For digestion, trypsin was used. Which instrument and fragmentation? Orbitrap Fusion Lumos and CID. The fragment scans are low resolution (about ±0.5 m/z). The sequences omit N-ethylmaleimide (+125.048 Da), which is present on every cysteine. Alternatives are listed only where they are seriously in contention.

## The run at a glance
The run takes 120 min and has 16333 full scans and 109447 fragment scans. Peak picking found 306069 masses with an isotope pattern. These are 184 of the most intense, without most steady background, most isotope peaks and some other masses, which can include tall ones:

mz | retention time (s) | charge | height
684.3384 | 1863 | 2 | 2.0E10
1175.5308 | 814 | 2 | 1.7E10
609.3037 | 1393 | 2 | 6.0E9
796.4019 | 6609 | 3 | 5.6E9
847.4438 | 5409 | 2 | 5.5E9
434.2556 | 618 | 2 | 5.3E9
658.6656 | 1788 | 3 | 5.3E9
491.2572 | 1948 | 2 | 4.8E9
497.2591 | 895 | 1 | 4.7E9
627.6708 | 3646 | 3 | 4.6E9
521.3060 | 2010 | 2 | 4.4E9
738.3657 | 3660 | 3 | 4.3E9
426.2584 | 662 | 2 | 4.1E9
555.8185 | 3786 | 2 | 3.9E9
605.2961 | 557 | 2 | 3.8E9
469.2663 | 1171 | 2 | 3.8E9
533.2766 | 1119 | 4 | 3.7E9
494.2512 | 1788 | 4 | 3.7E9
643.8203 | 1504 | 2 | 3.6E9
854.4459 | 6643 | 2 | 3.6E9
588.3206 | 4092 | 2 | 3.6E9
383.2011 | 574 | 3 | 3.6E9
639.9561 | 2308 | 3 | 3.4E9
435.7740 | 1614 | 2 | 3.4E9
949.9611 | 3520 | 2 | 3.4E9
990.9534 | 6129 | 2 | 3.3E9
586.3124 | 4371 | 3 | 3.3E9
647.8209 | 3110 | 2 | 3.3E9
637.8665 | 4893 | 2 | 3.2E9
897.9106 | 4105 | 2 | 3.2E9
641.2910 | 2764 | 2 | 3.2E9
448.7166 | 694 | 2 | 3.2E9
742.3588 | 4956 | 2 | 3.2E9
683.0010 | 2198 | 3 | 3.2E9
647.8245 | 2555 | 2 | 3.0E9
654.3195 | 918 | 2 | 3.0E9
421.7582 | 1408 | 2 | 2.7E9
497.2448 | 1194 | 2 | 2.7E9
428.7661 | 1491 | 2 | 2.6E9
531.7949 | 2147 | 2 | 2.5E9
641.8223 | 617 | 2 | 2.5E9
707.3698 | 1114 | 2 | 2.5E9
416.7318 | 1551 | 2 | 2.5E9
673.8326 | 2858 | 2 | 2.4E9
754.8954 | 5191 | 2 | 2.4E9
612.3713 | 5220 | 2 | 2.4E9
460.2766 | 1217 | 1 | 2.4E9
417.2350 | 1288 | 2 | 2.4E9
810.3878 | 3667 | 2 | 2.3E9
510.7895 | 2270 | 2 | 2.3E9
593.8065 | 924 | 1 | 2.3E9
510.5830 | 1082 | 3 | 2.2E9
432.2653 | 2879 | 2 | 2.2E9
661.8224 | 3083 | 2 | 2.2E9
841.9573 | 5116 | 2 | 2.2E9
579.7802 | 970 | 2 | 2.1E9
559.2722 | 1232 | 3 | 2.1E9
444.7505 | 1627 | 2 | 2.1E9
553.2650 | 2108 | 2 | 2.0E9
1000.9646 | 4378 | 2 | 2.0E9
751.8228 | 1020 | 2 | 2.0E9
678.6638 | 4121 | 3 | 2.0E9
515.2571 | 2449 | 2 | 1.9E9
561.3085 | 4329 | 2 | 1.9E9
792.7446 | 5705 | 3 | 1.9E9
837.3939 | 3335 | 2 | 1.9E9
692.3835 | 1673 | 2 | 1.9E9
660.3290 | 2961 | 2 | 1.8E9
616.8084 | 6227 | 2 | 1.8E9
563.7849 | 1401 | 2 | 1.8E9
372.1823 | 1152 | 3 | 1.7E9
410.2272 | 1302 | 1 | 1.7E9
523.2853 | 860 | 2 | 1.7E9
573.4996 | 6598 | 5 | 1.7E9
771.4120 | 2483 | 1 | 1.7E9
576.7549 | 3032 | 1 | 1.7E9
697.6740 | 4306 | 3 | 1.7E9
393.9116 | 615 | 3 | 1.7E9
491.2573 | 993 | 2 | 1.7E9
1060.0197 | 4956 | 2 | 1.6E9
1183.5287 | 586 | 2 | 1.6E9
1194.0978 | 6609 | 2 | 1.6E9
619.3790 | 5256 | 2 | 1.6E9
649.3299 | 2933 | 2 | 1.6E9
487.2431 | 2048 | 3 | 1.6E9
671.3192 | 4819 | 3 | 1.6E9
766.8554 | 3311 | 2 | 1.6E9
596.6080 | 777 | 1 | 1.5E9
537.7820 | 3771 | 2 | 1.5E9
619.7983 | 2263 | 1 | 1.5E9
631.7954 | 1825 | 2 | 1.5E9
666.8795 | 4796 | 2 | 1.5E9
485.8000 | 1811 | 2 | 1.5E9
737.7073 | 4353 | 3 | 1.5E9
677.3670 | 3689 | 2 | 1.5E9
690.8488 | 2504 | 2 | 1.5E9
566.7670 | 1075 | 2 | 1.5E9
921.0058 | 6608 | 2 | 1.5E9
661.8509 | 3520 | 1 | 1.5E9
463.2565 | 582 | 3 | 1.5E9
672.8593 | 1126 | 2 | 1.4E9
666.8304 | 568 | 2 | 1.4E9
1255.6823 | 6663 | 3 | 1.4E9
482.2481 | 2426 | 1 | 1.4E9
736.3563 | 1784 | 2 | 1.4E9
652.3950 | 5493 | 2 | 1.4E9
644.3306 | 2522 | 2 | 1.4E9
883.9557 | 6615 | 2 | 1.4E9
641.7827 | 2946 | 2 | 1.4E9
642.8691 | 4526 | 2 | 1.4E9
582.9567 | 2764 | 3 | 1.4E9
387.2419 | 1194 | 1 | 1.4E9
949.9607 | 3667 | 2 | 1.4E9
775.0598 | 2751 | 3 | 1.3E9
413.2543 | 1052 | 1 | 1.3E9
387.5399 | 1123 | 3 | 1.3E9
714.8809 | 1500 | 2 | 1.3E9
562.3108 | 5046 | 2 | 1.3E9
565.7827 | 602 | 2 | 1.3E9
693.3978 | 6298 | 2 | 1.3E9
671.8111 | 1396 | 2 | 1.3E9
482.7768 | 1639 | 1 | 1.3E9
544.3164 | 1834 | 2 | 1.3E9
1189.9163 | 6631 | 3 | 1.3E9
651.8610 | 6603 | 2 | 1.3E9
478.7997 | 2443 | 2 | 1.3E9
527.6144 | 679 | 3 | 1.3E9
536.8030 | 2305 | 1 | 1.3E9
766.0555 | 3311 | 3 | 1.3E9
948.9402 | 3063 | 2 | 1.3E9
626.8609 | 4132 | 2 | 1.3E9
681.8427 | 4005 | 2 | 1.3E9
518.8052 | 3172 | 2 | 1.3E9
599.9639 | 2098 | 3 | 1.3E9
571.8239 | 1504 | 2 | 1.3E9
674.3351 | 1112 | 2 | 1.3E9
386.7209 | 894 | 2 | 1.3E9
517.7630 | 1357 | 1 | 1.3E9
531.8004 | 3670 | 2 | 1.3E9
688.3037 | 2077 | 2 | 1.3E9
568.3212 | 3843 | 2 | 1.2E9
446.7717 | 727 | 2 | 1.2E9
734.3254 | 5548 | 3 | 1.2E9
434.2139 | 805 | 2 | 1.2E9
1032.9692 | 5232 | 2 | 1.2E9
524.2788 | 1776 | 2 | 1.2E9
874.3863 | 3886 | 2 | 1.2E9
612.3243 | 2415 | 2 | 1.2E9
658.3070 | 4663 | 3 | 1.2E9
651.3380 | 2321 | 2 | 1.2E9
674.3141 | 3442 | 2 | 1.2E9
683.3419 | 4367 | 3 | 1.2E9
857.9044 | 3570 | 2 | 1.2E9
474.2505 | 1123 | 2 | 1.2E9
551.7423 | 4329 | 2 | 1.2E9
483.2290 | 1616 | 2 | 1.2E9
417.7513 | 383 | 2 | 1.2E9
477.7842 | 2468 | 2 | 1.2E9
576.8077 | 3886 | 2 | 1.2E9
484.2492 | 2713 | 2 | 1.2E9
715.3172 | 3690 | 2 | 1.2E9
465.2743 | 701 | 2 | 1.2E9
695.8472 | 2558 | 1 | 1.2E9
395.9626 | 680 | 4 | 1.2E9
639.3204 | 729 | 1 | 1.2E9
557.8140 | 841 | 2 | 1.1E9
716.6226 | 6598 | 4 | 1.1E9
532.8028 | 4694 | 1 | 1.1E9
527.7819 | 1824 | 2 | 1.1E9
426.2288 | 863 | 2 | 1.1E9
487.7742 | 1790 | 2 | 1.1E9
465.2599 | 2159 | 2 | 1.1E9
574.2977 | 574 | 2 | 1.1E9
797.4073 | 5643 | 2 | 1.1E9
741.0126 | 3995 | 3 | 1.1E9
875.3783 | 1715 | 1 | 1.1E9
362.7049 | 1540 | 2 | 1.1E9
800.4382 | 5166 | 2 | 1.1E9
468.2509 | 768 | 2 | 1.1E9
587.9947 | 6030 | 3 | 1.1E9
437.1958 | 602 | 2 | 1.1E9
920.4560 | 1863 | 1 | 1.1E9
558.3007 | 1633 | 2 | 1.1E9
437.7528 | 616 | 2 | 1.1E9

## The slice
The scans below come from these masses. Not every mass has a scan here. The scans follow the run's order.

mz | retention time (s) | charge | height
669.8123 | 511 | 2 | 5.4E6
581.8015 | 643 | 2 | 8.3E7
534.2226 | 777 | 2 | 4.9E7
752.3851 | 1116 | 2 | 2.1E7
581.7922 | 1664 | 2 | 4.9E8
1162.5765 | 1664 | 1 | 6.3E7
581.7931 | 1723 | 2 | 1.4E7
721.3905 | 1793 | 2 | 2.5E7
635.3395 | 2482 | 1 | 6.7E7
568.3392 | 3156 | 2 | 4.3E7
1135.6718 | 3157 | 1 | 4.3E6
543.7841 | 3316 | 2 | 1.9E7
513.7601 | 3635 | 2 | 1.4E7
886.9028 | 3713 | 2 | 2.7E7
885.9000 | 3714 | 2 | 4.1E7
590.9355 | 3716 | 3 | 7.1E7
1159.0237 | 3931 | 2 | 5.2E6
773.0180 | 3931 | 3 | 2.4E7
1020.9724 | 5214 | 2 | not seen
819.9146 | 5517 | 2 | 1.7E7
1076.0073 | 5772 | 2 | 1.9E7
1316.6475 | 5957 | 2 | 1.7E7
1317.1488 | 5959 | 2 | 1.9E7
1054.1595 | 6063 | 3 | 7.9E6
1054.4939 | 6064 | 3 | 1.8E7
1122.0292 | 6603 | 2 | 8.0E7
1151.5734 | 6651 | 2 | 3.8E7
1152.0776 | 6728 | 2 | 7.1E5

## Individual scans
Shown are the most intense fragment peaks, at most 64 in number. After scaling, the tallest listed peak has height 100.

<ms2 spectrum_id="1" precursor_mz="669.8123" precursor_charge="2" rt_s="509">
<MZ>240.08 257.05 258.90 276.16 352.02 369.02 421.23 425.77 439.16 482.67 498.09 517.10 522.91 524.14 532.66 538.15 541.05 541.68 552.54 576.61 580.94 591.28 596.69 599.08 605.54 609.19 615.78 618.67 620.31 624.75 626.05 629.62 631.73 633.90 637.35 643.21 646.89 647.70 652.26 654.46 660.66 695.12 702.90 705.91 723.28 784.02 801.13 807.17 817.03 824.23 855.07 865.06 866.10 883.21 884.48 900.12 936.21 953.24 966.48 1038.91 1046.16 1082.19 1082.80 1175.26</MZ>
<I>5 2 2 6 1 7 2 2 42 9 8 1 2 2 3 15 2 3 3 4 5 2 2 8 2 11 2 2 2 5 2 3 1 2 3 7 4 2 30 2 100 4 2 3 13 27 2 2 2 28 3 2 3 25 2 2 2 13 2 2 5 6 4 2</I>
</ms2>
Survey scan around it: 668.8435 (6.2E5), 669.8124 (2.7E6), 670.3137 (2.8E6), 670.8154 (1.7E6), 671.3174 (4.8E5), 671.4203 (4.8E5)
Peaks accounted for:
mz,ion
276.16,y2 +EK
439.16,y3 +Y
538.15,y4 +V
609.19,y5 +A
723.28,y6 +N
824.23,y7 +T
953.24,y8 +E
541.68,y9++ +E
258.90,y2-NH3
421.23,y3-H2O
936.21,y8-NH3
240.08,b2-NH3
369.02,b3-NH3
498.09,b4-NH3
599.08,b5-NH3
784.02,b7-NH3
883.21,b8-NH3
660.66,precursor-H2O++
Sequences that fit:
1) QQEETNAVYEK 99%

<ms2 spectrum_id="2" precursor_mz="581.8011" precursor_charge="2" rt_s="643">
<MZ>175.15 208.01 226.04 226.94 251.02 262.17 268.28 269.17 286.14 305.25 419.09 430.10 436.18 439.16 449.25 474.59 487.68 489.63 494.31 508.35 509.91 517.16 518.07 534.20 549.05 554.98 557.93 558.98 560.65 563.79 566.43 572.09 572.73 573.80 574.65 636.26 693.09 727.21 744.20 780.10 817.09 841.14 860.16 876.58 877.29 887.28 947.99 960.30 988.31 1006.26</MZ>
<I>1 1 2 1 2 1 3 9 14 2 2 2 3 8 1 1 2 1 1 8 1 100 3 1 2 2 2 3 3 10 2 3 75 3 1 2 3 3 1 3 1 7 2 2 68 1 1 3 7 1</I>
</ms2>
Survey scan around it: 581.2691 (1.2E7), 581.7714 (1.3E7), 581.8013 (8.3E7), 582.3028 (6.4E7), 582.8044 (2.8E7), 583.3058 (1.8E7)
Peaks accounted for:
mz,ion
436.18,y3 +NFR
693.09,y6 +GSI
780.10,y7 +S
877.29,y8 +P
439.16,y8++
517.16,y9++ +R
286.14,b2 +ER
727.21,b7
841.14,b8 +N
988.31,b9 +F
508.35,y9-H2O++
269.17,b2-NH3
960.30,a9
572.73,precursor-H2O++
Sequences that fit:
1) ERPSGSINFR 99%

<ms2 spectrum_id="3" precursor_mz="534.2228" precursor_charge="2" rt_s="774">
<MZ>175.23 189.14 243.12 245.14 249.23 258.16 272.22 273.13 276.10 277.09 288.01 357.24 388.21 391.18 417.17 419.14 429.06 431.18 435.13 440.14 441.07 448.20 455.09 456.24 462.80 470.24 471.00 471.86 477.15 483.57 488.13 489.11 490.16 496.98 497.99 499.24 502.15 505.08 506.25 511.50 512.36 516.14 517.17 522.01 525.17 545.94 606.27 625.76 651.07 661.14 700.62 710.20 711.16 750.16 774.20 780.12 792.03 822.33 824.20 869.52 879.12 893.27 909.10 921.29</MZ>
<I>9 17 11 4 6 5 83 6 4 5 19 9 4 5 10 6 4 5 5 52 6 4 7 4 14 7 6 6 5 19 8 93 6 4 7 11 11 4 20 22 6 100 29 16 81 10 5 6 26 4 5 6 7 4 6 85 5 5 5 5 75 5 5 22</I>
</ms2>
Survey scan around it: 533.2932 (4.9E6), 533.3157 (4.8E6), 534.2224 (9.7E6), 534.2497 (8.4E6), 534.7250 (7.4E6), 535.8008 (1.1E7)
Peaks accounted for:
mz,ion
276.10,y2 +EK
522.01,y4 +DM
651.07,y5 +E
780.12,y6 +E
879.12,y7 +V
440.14,y7++
189.14,b2 +GM
288.01,b3 +V
417.17,b4 +E
545.94,b5 +E
661.14,b6 +D
792.03,b7 +M
921.29,b8 +E
505.08,y4-NH3
774.20,b7-H2O
525.17,precursor-H2O++
Sequences that fit:
1) GMVEEDMEK 99%

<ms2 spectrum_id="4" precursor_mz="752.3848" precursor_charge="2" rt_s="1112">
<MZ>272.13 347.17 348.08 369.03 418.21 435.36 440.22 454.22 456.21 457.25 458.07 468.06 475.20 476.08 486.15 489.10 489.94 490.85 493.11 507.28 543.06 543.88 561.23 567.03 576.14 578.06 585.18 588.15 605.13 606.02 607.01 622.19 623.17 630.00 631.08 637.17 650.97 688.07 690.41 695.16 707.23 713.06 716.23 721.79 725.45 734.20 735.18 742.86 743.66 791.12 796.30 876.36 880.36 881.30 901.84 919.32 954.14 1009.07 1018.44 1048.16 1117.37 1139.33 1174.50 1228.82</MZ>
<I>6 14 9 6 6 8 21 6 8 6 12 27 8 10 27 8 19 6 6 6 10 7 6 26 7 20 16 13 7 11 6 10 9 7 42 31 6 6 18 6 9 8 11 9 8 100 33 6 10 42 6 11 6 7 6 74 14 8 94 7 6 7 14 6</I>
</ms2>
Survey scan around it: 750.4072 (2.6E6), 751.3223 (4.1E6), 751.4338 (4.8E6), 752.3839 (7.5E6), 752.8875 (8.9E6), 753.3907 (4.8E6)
Peaks accounted for:
mz,ion
347.17,y3 +AEK
418.21,y4 +A
489.10,y5 +A
576.14,y6 +S
690.41,y7 +N
791.12,y8 +T
919.32,y9 +Q
1018.44,y10 +V
1117.37,y11 +V
1174.50,y12 +G
631.08,y13++ +S
486.15,b5
585.18,b6 +V
622.19,y13-H2O++
369.03,b4-H2O
468.06,b5-H2O
796.30,b8-H2O
458.07,a5
Sequences that fit:
1) EISGVVQTNSAAAEK 99%

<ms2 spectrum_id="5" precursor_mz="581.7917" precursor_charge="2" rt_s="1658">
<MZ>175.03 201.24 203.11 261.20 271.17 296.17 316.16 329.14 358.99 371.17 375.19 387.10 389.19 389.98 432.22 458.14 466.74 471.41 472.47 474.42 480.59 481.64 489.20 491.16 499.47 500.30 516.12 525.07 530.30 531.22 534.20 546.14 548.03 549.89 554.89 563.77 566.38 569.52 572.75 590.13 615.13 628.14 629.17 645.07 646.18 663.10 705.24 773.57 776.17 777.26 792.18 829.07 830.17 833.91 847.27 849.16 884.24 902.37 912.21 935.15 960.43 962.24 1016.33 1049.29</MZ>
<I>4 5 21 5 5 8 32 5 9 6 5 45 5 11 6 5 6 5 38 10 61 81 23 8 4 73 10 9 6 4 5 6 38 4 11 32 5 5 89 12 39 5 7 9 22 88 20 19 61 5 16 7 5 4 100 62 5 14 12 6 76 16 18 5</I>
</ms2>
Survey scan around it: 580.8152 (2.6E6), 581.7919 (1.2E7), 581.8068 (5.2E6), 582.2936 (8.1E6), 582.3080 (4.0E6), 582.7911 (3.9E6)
Peaks accounted for:
mz,ion
261.20,y2 +NK
389.98,y3 +E
491.16,y4 +T
548.03,y5 +G
663.10,y6 +D
776.17,y7 +L
847.27,y8 +A
960.43,y9 +I
480.59,y9++
546.14,y10++ +M
203.11,b2 +AM
316.16,b3 +I
387.10,b4 +A
500.30,b5 +L
615.13,b6 +D
902.37,b9 +GTE
1016.33,b10 +N
530.30,y5-H2O
645.07,y6-H2O
646.18,y6-NH3
884.24,b9-H2O
175.03,a2
358.99,a4
572.75,precursor-H2O++
777.26,y7 isotope
Sequences that fit:
1) AMIALDGTENK 99%

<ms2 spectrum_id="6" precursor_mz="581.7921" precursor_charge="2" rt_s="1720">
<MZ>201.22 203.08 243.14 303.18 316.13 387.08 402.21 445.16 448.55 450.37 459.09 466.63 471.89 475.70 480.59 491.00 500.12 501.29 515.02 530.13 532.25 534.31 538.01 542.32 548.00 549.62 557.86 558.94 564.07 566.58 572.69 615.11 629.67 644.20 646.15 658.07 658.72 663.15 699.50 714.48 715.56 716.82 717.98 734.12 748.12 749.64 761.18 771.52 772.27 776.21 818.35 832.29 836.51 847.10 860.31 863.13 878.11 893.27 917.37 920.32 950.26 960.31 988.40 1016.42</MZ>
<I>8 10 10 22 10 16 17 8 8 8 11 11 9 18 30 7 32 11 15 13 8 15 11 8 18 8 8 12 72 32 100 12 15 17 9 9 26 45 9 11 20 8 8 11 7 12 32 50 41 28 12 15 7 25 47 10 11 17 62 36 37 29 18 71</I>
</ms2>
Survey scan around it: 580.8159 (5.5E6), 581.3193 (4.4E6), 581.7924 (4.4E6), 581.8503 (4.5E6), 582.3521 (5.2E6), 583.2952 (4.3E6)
The same precursor as scan 5. Recurring here: scan 5's b6, b10, y4, y5, y6, y7, y9 and y9++.
Peaks accounted for:
mz,ion
491.00,y4
548.00,y5 +G
663.15,y6 +D
776.21,y7 +L
960.31,y9 +IA
480.59,y9++
203.08,b2 +AM
316.13,b3 +I
387.08,b4 +A
500.12,b5 +L
615.11,b6 +D
1016.42,b10
530.13,y5-H2O
646.15,y6-NH3
644.20,a7
572.69,precursor-H2O++
501.29,b5 isotope
Sequences that fit:
1) AMIALDGTENK 99%

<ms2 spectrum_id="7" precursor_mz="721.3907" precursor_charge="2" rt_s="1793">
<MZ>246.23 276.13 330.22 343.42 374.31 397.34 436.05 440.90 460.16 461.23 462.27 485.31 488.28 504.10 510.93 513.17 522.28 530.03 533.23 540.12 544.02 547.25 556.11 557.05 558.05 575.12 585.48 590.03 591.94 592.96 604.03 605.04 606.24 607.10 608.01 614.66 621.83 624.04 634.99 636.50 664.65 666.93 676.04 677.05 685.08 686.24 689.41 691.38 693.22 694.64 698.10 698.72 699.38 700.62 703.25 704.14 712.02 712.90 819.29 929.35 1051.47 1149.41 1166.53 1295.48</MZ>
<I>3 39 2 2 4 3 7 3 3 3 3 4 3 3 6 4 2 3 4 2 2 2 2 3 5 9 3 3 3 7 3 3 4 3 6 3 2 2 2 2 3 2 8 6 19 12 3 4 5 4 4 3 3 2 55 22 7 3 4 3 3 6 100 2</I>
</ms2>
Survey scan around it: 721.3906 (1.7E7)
Peaks accounted for: nothing assigned
Sequences that fit: unknown

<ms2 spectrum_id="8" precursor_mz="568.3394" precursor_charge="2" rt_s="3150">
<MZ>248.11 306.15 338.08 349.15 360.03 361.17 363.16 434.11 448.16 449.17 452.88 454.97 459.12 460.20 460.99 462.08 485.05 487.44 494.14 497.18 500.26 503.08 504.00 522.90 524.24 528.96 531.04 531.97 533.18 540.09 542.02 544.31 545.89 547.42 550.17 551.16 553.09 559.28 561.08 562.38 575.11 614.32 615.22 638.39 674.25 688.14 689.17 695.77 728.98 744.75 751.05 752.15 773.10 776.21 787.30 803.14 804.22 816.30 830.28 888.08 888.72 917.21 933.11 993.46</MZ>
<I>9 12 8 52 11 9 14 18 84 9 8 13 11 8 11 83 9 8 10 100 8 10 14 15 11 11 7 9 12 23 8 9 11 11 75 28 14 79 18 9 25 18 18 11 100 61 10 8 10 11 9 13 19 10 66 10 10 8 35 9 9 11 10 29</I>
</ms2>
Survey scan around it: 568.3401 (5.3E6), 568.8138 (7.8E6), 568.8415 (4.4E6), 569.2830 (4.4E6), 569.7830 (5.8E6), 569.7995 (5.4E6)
Peaks accounted for:
mz,ion
248.11,y2 +TK
349.15,y3 +T
448.16,y4 +V
561.08,y5 +L
674.25,y6 +I
830.28,y8 +GV
993.46,y9 +Y
497.18,y9++
306.15,b3 +AAY
363.16,b4 +G
462.08,b5 +V
575.11,b6 +I
688.14,b7 +L
787.30,b8 +V
559.28,precursor-H2O++
449.17,y4 isotope
689.17,b7 isotope
Sequences that fit:
1) AAYGVILVTTK 99%

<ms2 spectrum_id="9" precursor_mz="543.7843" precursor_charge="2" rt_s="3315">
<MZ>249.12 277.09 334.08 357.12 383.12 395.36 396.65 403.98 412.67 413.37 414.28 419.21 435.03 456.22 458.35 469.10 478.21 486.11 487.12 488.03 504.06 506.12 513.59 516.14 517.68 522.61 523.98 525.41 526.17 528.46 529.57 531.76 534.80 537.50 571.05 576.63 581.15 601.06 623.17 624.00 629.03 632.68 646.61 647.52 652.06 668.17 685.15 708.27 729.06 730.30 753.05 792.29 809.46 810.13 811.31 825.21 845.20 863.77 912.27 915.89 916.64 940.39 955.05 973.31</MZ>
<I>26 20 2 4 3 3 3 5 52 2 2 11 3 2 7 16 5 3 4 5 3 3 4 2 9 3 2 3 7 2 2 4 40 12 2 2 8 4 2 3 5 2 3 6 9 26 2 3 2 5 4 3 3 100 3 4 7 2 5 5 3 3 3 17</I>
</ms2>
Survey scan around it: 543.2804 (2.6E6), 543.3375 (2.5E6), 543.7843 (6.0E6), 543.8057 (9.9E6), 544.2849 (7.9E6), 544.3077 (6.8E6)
Peaks accounted for:
mz,ion
581.15,y4
652.06,y5 +A
810.13,y7 +GT
973.31,y8 +Y
277.09,b2 +IY
334.08,b3 +G
435.03,b4 +T
506.12,b5 +A
940.39,b8 +WFT
792.29,y7-H2O
488.03,b5-H2O
249.12,a2
534.80,precursor-H2O++
Sequences that fit:
1) IYGTAWFTK 99%

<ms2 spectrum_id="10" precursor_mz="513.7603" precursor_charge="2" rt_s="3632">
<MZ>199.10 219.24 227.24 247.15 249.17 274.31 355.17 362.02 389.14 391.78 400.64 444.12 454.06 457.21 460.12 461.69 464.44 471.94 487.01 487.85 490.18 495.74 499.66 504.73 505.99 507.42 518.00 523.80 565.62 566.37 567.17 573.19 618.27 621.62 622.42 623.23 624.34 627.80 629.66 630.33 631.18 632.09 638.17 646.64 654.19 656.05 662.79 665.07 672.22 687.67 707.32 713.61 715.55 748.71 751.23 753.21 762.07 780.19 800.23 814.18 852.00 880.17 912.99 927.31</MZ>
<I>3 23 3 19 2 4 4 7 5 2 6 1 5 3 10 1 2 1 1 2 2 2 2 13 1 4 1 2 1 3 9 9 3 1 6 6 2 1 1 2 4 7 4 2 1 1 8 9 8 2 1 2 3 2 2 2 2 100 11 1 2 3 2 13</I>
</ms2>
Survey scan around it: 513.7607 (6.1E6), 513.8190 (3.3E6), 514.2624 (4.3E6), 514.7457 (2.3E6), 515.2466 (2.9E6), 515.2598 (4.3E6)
Peaks accounted for:
mz,ion
389.14,y3 +LEK
665.07,y5 +FE
780.19,y6 +D
927.31,y7 +F
247.15,b2 +VF
362.02,b3 +D
638.17,b5 +FE
880.17,b7 +LE
504.73,precursor-H2O++
Sequences that fit:
1) VFDFELEK 99%

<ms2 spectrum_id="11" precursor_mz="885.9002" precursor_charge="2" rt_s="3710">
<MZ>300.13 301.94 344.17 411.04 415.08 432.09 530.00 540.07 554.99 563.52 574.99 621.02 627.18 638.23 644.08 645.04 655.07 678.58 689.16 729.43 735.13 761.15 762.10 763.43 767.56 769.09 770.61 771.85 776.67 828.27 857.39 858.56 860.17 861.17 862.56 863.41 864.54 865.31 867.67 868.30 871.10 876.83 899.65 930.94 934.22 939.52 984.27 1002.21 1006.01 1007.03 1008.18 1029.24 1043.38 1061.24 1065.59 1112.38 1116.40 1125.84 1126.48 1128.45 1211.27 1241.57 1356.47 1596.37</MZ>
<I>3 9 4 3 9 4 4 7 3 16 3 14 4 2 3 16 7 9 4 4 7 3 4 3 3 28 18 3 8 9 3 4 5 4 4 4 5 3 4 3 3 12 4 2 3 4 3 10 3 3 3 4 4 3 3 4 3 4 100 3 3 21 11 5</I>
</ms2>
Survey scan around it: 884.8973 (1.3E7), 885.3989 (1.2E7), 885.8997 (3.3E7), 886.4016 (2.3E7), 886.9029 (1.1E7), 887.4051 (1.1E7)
Peaks accounted for:
mz,ion
411.04,y3 +HVR
540.07,y4 +E
655.07,y5 +D
769.09,y6 +N
1029.24,y8 +FI
1126.48,y9 +P
563.52,y9++
1241.57,y10 +D
621.02,y10++
1356.47,y11 +D
678.58,y11++
735.13,y12++ +L
770.61,y13++ +A
828.27,y14++ +D
301.94,b3 +DDA
415.08,b4 +L
530.00,b5 +D
645.04,b6 +D
1002.21,b9 +PFI
1116.40,b10 +N
1596.37,b14
638.23,y5-NH3
627.18,b6-H2O
871.10,b8-H2O
984.27,b9-H2O
876.83,precursor-H2O++
Sequences that fit:
1) DDALDDPFINDEHVR 99%

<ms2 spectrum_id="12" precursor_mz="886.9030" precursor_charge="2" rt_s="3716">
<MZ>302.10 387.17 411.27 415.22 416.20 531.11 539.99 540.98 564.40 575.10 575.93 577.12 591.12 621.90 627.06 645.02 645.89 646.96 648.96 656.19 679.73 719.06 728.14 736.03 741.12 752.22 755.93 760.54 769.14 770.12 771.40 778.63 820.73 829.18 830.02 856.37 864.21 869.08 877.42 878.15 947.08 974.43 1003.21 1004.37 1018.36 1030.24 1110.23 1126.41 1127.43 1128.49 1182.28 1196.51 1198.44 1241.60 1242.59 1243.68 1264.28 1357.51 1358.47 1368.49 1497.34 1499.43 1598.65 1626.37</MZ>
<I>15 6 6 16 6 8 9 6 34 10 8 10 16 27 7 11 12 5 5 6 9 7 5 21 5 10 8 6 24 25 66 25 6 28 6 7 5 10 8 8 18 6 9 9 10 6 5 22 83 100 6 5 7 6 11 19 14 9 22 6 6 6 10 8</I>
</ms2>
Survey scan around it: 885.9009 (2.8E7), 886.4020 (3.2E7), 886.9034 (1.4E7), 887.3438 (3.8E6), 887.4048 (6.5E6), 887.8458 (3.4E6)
Peaks accounted for:
mz,ion
411.27,y3 +HVR
539.99,y4 +E
770.12,y6 +N(+0.98)D
1127.43,y9 +PFI
564.40,y9++
1242.59,y10 +D
621.90,y10++
1357.51,y11 +D
679.73,y11++
736.03,y12++ +L
771.40,y13++ +A
829.18,y14++ +D
302.10,b3 +DDA
415.22,b4 +L
645.02,b6 +DD
752.22,y6-H2O
627.06,b6-H2O
387.17,a4
974.43,a9
877.42,precursor-H2O++
878.15,precursor-NH3++
416.20,b4 isotope
Sequences that fit:
1) DDALDDPFIN(+0.98)DEHVR isolated at M+1 90%

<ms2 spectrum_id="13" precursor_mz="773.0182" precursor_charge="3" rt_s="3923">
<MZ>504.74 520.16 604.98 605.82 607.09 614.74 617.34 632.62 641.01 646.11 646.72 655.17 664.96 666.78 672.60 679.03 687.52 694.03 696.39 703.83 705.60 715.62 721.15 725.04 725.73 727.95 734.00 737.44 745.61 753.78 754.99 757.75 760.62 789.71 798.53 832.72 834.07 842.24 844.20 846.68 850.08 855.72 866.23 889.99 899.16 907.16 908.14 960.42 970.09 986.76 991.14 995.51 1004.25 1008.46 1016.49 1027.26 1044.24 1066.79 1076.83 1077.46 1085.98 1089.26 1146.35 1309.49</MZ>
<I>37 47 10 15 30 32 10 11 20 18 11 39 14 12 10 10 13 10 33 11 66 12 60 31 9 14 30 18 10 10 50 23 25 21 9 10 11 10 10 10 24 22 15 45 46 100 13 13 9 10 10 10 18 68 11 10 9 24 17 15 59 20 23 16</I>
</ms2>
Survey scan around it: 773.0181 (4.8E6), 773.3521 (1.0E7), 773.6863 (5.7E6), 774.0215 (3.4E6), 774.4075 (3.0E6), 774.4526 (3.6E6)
Peaks accounted for:
mz,ion
520.16,y4
607.09,y5 +S
721.15,y6 +N
850.08,y7 +E
907.16,y8 +G
1008.46,y9 +T
504.74,y9++
614.74,y11++ +GY
844.20,y15++
1027.26,y18++ +DLH
1089.26,b9
1146.35,b10 +G
1309.49,b11 +Y
655.17,b11++
705.60,b12++ +T
734.00,b13++ +G
798.53,b14++ +E
855.72,b15++ +N
899.16,b16++ +S
1004.25,b18++ +PL
1085.98,b19++ +Y
679.03,y12++ or y18-H2O+++
960.42,b8 or y17-H2O++
908.14,y8 isotope
Sequences that fit:
1) TYDLHGSWEGYTGENSPLYK 99%

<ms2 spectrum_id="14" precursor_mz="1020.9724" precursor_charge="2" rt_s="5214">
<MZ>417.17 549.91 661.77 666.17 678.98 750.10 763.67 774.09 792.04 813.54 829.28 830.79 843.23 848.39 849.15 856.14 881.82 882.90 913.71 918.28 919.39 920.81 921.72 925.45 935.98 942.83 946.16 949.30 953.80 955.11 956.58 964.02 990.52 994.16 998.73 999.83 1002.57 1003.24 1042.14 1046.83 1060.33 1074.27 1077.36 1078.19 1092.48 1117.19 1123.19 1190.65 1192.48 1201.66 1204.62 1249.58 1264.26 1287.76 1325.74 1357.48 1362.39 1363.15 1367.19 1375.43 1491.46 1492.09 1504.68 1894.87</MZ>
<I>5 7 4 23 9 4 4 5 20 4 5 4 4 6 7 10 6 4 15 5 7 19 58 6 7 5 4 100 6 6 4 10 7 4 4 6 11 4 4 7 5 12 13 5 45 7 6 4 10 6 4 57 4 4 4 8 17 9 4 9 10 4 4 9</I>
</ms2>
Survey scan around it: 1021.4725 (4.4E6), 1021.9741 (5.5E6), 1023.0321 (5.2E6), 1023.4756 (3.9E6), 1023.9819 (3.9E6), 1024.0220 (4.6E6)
Peaks accounted for:
mz,ion
666.17,y5
949.30,y8 +PSV
1077.36,y9 +Q
1192.48,y10 +D
1249.58,y11 +G
1362.39,y12 +L
1491.46,y13 +E
856.14,y15++ +GY
913.71,y16++ +D
549.91,b5
678.98,b6 +E
792.04,b7 +L
849.15,b8 +G
964.02,b9 +D
1092.48,b10 +Q
1375.43,b13 +PSV
1894.87,b17
1060.33,y9-NH3
774.09,b7-H2O
946.16,b9-H2O
1074.27,b10-H2O
1357.48,b13-H2O
1078.19,y9 isotope
Sequences that fit:
1) DVDGYELGDQPSVENYLK 99%

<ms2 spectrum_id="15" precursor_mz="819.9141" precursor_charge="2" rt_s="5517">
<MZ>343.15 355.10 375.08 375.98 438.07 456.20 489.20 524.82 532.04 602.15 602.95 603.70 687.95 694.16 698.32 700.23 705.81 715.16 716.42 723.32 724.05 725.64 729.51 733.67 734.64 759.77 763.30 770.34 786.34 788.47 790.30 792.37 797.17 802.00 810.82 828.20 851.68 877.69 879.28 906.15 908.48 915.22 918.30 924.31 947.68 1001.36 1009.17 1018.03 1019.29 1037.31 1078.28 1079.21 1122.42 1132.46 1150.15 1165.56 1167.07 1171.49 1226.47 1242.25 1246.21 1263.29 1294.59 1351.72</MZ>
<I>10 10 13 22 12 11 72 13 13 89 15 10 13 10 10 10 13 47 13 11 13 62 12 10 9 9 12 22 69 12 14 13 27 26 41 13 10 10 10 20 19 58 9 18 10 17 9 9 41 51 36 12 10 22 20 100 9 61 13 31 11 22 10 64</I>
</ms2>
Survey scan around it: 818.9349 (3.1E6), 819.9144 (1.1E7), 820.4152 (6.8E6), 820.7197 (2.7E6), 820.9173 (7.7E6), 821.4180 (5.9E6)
Peaks accounted for:
mz,ion
375.08,y3 +DLK
489.20,y4 +N
602.15,y5 +I
715.16,y6 +I
786.34,y7 +A
915.22,y8 +E
1078.28,y9 +Y
1165.56,y10 +S
1294.59,y11 +E
1351.72,y12 +G
725.64,y13++ +V
724.05,b7
924.31,b9 +EA
1037.31,b10 +I
698.32,y6-NH3
456.20,b5-H2O
906.15,b9-H2O
1019.29,b10-H2O
1132.46,b11-H2O
810.82,precursor-H2O++
1079.21,y9 isotope
Sequences that fit:
1) STVGESYEAIINDLK 99%

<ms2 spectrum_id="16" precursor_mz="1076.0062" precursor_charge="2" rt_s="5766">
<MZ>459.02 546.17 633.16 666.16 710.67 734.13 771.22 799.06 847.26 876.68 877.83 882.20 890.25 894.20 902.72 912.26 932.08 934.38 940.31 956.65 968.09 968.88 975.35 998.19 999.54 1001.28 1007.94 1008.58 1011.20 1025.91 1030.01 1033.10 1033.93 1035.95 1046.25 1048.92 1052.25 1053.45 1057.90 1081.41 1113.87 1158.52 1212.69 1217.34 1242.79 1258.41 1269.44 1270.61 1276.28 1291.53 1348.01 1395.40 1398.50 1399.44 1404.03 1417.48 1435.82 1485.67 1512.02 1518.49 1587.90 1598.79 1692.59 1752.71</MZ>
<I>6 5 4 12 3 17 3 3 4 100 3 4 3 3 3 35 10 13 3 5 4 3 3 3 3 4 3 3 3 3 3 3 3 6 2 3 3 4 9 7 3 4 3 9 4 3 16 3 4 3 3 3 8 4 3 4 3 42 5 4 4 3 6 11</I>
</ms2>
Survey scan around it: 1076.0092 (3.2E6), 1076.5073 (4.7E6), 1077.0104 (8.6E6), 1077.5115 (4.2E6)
Peaks accounted for:
mz,ion
459.02,y4
546.17,y5 +S
633.16,y6 +S
734.13,y7 +T
847.26,y8 +I
934.38,y9 +S
1081.41,y10 +F
1269.44,y12 +GM
1398.50,y13 +E
1485.67,y14 +S
1752.71,y17 +PGI
876.68,y17++
912.26,y18++ +A
666.16,b6
882.20,b8 +SE
1217.34,b11 +GMF
1417.48,b13 +SI
1518.49,b14 +T
1692.59,b16 +SS
1052.25,b10-H2O
1270.61,y12 isotope
Sequences that fit:
1) VCAPGISEGMFSITSSPTNK 99%

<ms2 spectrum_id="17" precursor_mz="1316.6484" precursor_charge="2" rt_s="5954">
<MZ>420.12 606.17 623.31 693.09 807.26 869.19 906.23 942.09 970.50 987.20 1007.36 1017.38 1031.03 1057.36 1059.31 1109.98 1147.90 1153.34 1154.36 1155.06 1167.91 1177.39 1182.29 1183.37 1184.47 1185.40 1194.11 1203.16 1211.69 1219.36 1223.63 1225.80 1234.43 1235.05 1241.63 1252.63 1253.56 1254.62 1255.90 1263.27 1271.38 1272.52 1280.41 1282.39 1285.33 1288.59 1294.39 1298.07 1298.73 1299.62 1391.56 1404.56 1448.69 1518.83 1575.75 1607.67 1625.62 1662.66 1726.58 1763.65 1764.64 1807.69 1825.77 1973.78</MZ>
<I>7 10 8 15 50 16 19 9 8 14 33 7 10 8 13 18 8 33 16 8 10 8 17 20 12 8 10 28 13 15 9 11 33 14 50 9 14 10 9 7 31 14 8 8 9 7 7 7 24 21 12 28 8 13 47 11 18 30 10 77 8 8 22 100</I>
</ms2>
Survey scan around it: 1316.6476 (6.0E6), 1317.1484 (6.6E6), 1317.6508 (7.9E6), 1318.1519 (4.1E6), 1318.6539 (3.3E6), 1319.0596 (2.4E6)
Peaks accounted for:
mz,ion
420.12,y4
606.17,y5 +W
693.09,y6 +S
807.26,y7 +N
906.23,y8 +V
1007.36,y9 +T
1241.63,y11 +SF
1404.56,y12 +Y
1575.75,y14 +GN
1662.66,y15 +S
1763.65,y16 +T
1973.78,y18 +PI
1031.03,y19++ +S
1059.31,y20++ +G
1109.98,y21++ +T
1153.34,y22++ +S
1203.16,y23++ +V
869.19,b9
970.50,b10 +T
1057.36,b11 +S
1391.56,b14 +GNY
1625.62,b16 +SF
1726.58,b17 +T
1825.77,b18 +V
1194.11,y23-H2O++
1607.67,b16-H2O
1807.69,b18-H2O
1764.64,y16 isotope
Sequences that fit:
1) NIVSTGSPITSGNYSFTVNSWSVSK 99%

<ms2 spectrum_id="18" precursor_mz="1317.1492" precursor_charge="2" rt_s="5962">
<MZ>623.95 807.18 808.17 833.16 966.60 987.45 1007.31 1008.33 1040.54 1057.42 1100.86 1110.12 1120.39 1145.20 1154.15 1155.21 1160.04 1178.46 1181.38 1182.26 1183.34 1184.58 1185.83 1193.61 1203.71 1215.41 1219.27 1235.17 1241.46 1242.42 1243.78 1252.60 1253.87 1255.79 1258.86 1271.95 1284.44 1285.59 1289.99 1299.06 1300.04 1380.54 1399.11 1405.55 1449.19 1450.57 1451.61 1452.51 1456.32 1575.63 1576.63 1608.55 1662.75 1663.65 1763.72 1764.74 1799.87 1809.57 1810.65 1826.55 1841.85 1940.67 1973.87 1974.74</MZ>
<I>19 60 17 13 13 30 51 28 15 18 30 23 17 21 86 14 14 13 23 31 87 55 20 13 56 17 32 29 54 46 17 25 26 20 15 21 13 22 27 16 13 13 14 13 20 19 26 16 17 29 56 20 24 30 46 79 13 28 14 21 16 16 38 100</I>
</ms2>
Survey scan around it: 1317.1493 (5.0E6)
Peaks accounted for:
mz,ion
807.18,y7
1007.31,y9 +TV
1241.46,y11 +SF
1575.63,y14 +GNY
1662.75,y15 +S
1763.72,y16 +T
1973.87,y18 +PI
987.45,y18++
1110.12,y21++ +TGS
1057.42,b11
1040.54,b11-NH3
1608.55,b16-NH3
1450.57,a15
808.17,y7 isotope
1008.33,y9 isotope
1242.42,y11 isotope
1663.65,y15 isotope
Sequences that fit:
1) NIVSTGSPITSGNYSFTVNSWSVSK isolated at M+1 90%

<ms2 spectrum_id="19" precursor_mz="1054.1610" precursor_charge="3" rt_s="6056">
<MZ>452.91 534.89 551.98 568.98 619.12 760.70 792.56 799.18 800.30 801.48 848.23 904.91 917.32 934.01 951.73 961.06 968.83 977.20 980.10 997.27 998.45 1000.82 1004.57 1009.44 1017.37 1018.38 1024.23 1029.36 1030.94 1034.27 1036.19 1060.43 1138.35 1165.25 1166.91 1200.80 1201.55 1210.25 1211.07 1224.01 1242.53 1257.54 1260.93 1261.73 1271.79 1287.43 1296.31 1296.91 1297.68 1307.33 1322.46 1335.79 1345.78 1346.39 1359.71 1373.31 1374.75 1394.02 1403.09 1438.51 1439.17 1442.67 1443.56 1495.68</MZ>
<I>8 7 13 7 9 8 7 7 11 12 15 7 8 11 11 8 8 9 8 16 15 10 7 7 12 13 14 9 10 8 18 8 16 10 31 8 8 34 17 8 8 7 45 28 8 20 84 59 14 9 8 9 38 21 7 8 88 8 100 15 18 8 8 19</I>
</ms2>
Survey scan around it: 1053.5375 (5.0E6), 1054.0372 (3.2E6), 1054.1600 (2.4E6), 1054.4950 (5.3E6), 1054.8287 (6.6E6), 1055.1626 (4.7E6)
Peaks accounted for:
mz,ion
619.12,y5
848.23,y8 +SAA
1034.27,y9 +W
951.73,y17++
1138.35,y20++ +LEM
1166.91,y21++ +G
1210.25,y22++ +S
1260.93,y23++ +T
1296.31,y24++ +A
1346.39,y25++ +V
1374.75,y26++ +G
1403.09,y27++ +G
1438.51,y28++ +A
1495.68,y29++ +N
1200.80,b24++
1271.79,b26++ +AA
1201.55,y22-H2O++
1394.02,y27-H2O++
800.30,a10
1017.37,y18++ or y9-NH3
Sequences that fit:
1) AVNAGGVATSGLEMSQNAMHLSWSAAEVDEK 99%

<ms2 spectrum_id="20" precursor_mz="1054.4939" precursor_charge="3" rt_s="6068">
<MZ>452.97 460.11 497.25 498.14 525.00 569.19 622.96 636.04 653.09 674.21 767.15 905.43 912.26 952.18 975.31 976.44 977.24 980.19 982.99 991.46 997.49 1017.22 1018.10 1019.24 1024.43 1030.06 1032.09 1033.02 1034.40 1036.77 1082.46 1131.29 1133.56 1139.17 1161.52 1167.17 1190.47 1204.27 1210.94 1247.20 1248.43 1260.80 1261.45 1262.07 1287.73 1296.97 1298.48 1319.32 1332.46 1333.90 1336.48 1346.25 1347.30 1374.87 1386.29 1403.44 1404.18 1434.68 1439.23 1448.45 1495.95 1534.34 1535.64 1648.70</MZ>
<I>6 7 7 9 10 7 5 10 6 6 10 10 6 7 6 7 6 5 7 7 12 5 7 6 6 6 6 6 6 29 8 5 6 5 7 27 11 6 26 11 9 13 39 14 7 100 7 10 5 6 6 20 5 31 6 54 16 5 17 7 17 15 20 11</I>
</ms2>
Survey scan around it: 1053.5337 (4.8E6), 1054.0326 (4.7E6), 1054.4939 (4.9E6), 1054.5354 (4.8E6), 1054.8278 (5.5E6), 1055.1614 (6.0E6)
Relative to scan 19, the neutral mass is about 1.00 Da heavier. Shared peaks include scan 19's y9, y26++, y27++ and y29++.
Peaks accounted for:
mz,ion
1034.40,y9
1018.10,y18++
1082.46,y19++ +E
1139.17,y20++ +L
1210.94,y22++ +SG
1261.45,y23++ +T
1296.97,y24++ +A
1374.87,y26++ +GV
1403.44,y27++ +G
1439.23,y28++ +A
1495.95,y29++ +N
569.19,b7
1386.29,b28++
1434.68,b29-H2O++
Sequences that fit:
1) AVNAGGVATSGLEMSQN(+0.98)AMHLSWSAAEVDEK 60%
2) AVNAGGVATSGLEMSQ(+0.98)NAMHLSWSAAEVDEK 15%
3) AVNAGGVATSGLEMSQNAMHLSWSAAEVDEK isolated at M+1 15%

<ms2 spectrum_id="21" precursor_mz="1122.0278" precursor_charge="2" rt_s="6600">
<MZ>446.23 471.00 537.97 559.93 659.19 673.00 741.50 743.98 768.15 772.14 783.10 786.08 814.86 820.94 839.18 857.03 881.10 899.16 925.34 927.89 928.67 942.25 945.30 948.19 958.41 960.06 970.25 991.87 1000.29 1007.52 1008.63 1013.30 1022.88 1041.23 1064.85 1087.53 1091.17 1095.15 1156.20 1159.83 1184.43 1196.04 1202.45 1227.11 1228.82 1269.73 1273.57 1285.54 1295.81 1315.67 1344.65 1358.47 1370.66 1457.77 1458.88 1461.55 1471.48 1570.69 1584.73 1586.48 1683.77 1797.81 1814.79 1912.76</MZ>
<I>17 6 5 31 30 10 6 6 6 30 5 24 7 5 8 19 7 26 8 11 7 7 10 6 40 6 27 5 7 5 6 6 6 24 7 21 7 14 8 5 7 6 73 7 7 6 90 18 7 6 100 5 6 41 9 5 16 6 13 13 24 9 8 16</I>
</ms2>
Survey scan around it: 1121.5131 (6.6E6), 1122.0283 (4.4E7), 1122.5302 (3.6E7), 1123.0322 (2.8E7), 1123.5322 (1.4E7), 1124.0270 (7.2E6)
Peaks accounted for:
mz,ion
446.23,y4
559.93,y5 +N
659.19,y6 +V
772.14,y7 +L
958.41,y8 +W
1087.53,y9 +E
1202.45,y10 +D
1273.57,y11 +A
1344.65,y12 +A
673.00,y12++
1457.77,y13 +I
1586.48,y14 +E
1814.79,y15 +C
786.08,b6
899.16,b7 +I
970.25,b8 +A
1041.23,b9 +A
1156.20,b10 +D
1285.54,b11 +E
1471.48,b12 +W
1584.73,b13 +L
1683.77,b14 +V
1797.81,b15 +N
1912.76,b16 +D
1184.43,y10-H2O
768.15,b6-H2O
942.25,a8
1013.30,a9
1458.88,y13 isotope
Sequences that fit:
1) IISDCEIAADEWLVNDPSK 99%

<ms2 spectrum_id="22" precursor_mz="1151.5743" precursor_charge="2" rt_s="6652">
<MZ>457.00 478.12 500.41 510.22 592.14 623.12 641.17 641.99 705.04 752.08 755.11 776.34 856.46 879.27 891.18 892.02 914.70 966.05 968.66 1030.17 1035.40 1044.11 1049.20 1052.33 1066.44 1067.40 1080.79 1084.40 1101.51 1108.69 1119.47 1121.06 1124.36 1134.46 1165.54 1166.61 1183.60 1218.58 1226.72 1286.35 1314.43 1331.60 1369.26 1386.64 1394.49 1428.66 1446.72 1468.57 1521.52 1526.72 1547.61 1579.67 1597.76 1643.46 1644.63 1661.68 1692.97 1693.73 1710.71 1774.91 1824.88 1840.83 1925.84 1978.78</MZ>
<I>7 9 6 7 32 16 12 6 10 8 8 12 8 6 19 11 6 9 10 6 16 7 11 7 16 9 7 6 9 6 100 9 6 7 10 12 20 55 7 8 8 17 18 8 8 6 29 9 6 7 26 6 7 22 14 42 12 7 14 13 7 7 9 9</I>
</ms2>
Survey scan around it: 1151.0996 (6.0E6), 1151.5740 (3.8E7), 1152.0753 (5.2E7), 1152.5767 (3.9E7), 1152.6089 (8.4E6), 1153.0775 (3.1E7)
Peaks accounted for:
mz,ion
478.12,y4
592.14,y5 +N
705.04,y6 +I
776.34,y7 +A
891.18,y8 +D
1119.47,y9 +C
1218.58,y10 +V
1331.60,y11 +L
1446.72,y12 +D
1547.61,y13 +T
1661.68,y14 +N
1774.91,y15 +L
457.00,b4
641.17,b6 +AL
856.46,b8 +NT
1084.40,b10 +DL
1183.60,b11 +V
1526.72,b13 +CD
1597.76,b14 +A
1710.71,b15 +I
1824.88,b16 +N
1925.84,b17 +T
1314.43,y11-NH3
1428.66,y12-H2O
1035.40,y18-H2O++
510.22,b5-H2O
623.12,b6-H2O
1066.44,b10-H2O
1165.54,b11-H2O
1166.61,b11-NH3
1394.49,b12-NH3
1579.67,b14-H2O
1692.97,b15-H2O
1978.78,b18-H2O
500.41,a5
1101.51,y9-H2O or y19++
641.99,b6 isotope
892.02,y8 isotope
1067.40,b10-H2O isotope
Sequences that fit:
1) TILEALNTDLVCDAINTAMR 99%

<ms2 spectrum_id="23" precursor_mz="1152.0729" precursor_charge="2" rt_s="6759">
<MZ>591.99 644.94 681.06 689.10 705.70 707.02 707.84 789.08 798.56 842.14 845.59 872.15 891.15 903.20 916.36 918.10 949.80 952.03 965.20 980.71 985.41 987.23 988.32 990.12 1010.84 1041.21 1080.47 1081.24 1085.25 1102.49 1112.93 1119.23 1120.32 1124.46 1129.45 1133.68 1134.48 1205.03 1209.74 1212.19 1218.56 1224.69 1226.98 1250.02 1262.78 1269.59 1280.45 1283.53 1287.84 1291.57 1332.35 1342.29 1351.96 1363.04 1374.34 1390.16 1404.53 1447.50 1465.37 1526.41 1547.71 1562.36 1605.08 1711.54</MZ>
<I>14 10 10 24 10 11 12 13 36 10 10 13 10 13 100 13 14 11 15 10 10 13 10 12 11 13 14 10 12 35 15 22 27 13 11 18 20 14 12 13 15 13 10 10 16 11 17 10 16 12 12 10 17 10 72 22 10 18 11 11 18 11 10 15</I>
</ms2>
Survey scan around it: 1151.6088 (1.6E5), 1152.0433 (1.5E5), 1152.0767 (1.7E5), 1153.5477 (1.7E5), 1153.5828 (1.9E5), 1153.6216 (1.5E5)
Peaks accounted for:
mz,ion
591.99,y5
891.15,y8 +DAI
1119.23,y9 +C
1218.56,y10 +V
1547.71,y13 +TDL
1102.49,y9-NH3
Sequences that fit:
1) TILEALNTDLVCDAINTAMR isolated at M+1 60%
2) TILEALN(+0.98)TDLVCDAINTAMR 10%
3) something else 30%

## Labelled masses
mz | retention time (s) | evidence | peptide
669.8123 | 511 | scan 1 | QQEETNAVYEK
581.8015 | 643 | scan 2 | ERPSGSINFR
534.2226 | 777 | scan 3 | GMVEEDMEK
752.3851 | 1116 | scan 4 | EISGVVQTNSAAAEK
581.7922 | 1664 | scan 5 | AMIALDGTENK
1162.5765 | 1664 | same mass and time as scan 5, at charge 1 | AMIALDGTENK
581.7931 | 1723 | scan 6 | AMIALDGTENK
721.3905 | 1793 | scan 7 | unassigned
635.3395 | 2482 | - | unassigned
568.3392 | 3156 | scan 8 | AAYGVILVTTK
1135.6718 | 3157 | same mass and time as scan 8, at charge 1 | AAYGVILVTTK
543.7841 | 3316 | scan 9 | IYGTAWFTK
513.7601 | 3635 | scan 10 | VFDFELEK
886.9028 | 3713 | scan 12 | DDALDDPFIN(+0.98)DEHVR isolated at M+1
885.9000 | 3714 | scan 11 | DDALDDPFINDEHVR
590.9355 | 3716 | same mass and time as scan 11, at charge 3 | DDALDDPFINDEHVR
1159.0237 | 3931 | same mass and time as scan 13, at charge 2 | TYDLHGSWEGYTGENSPLYK
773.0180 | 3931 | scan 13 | TYDLHGSWEGYTGENSPLYK
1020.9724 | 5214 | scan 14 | DVDGYELGDQPSVENYLK
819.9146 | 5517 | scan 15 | STVGESYEAIINDLK
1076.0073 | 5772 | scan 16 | VCAPGISEGMFSITSSPTNK
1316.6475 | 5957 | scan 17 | NIVSTGSPITSGNYSFTVNSWSVSK
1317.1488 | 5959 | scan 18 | NIVSTGSPITSGNYSFTVNSWSVSK isolated at M+1
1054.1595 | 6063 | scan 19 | AVNAGGVATSGLEMSQNAMHLSWSAAEVDEK
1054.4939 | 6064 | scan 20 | AVNAGGVATSGLEMSQN(+0.98)AMHLSWSAAEVDEK (uncertain)
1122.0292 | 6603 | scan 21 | IISDCEIAADEWLVNDPSK
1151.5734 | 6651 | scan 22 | TILEALNTDLVCDAINTAMR
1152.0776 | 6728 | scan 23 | TILEALNTDLVCDAINTAMR isolated at M+1 (uncertain)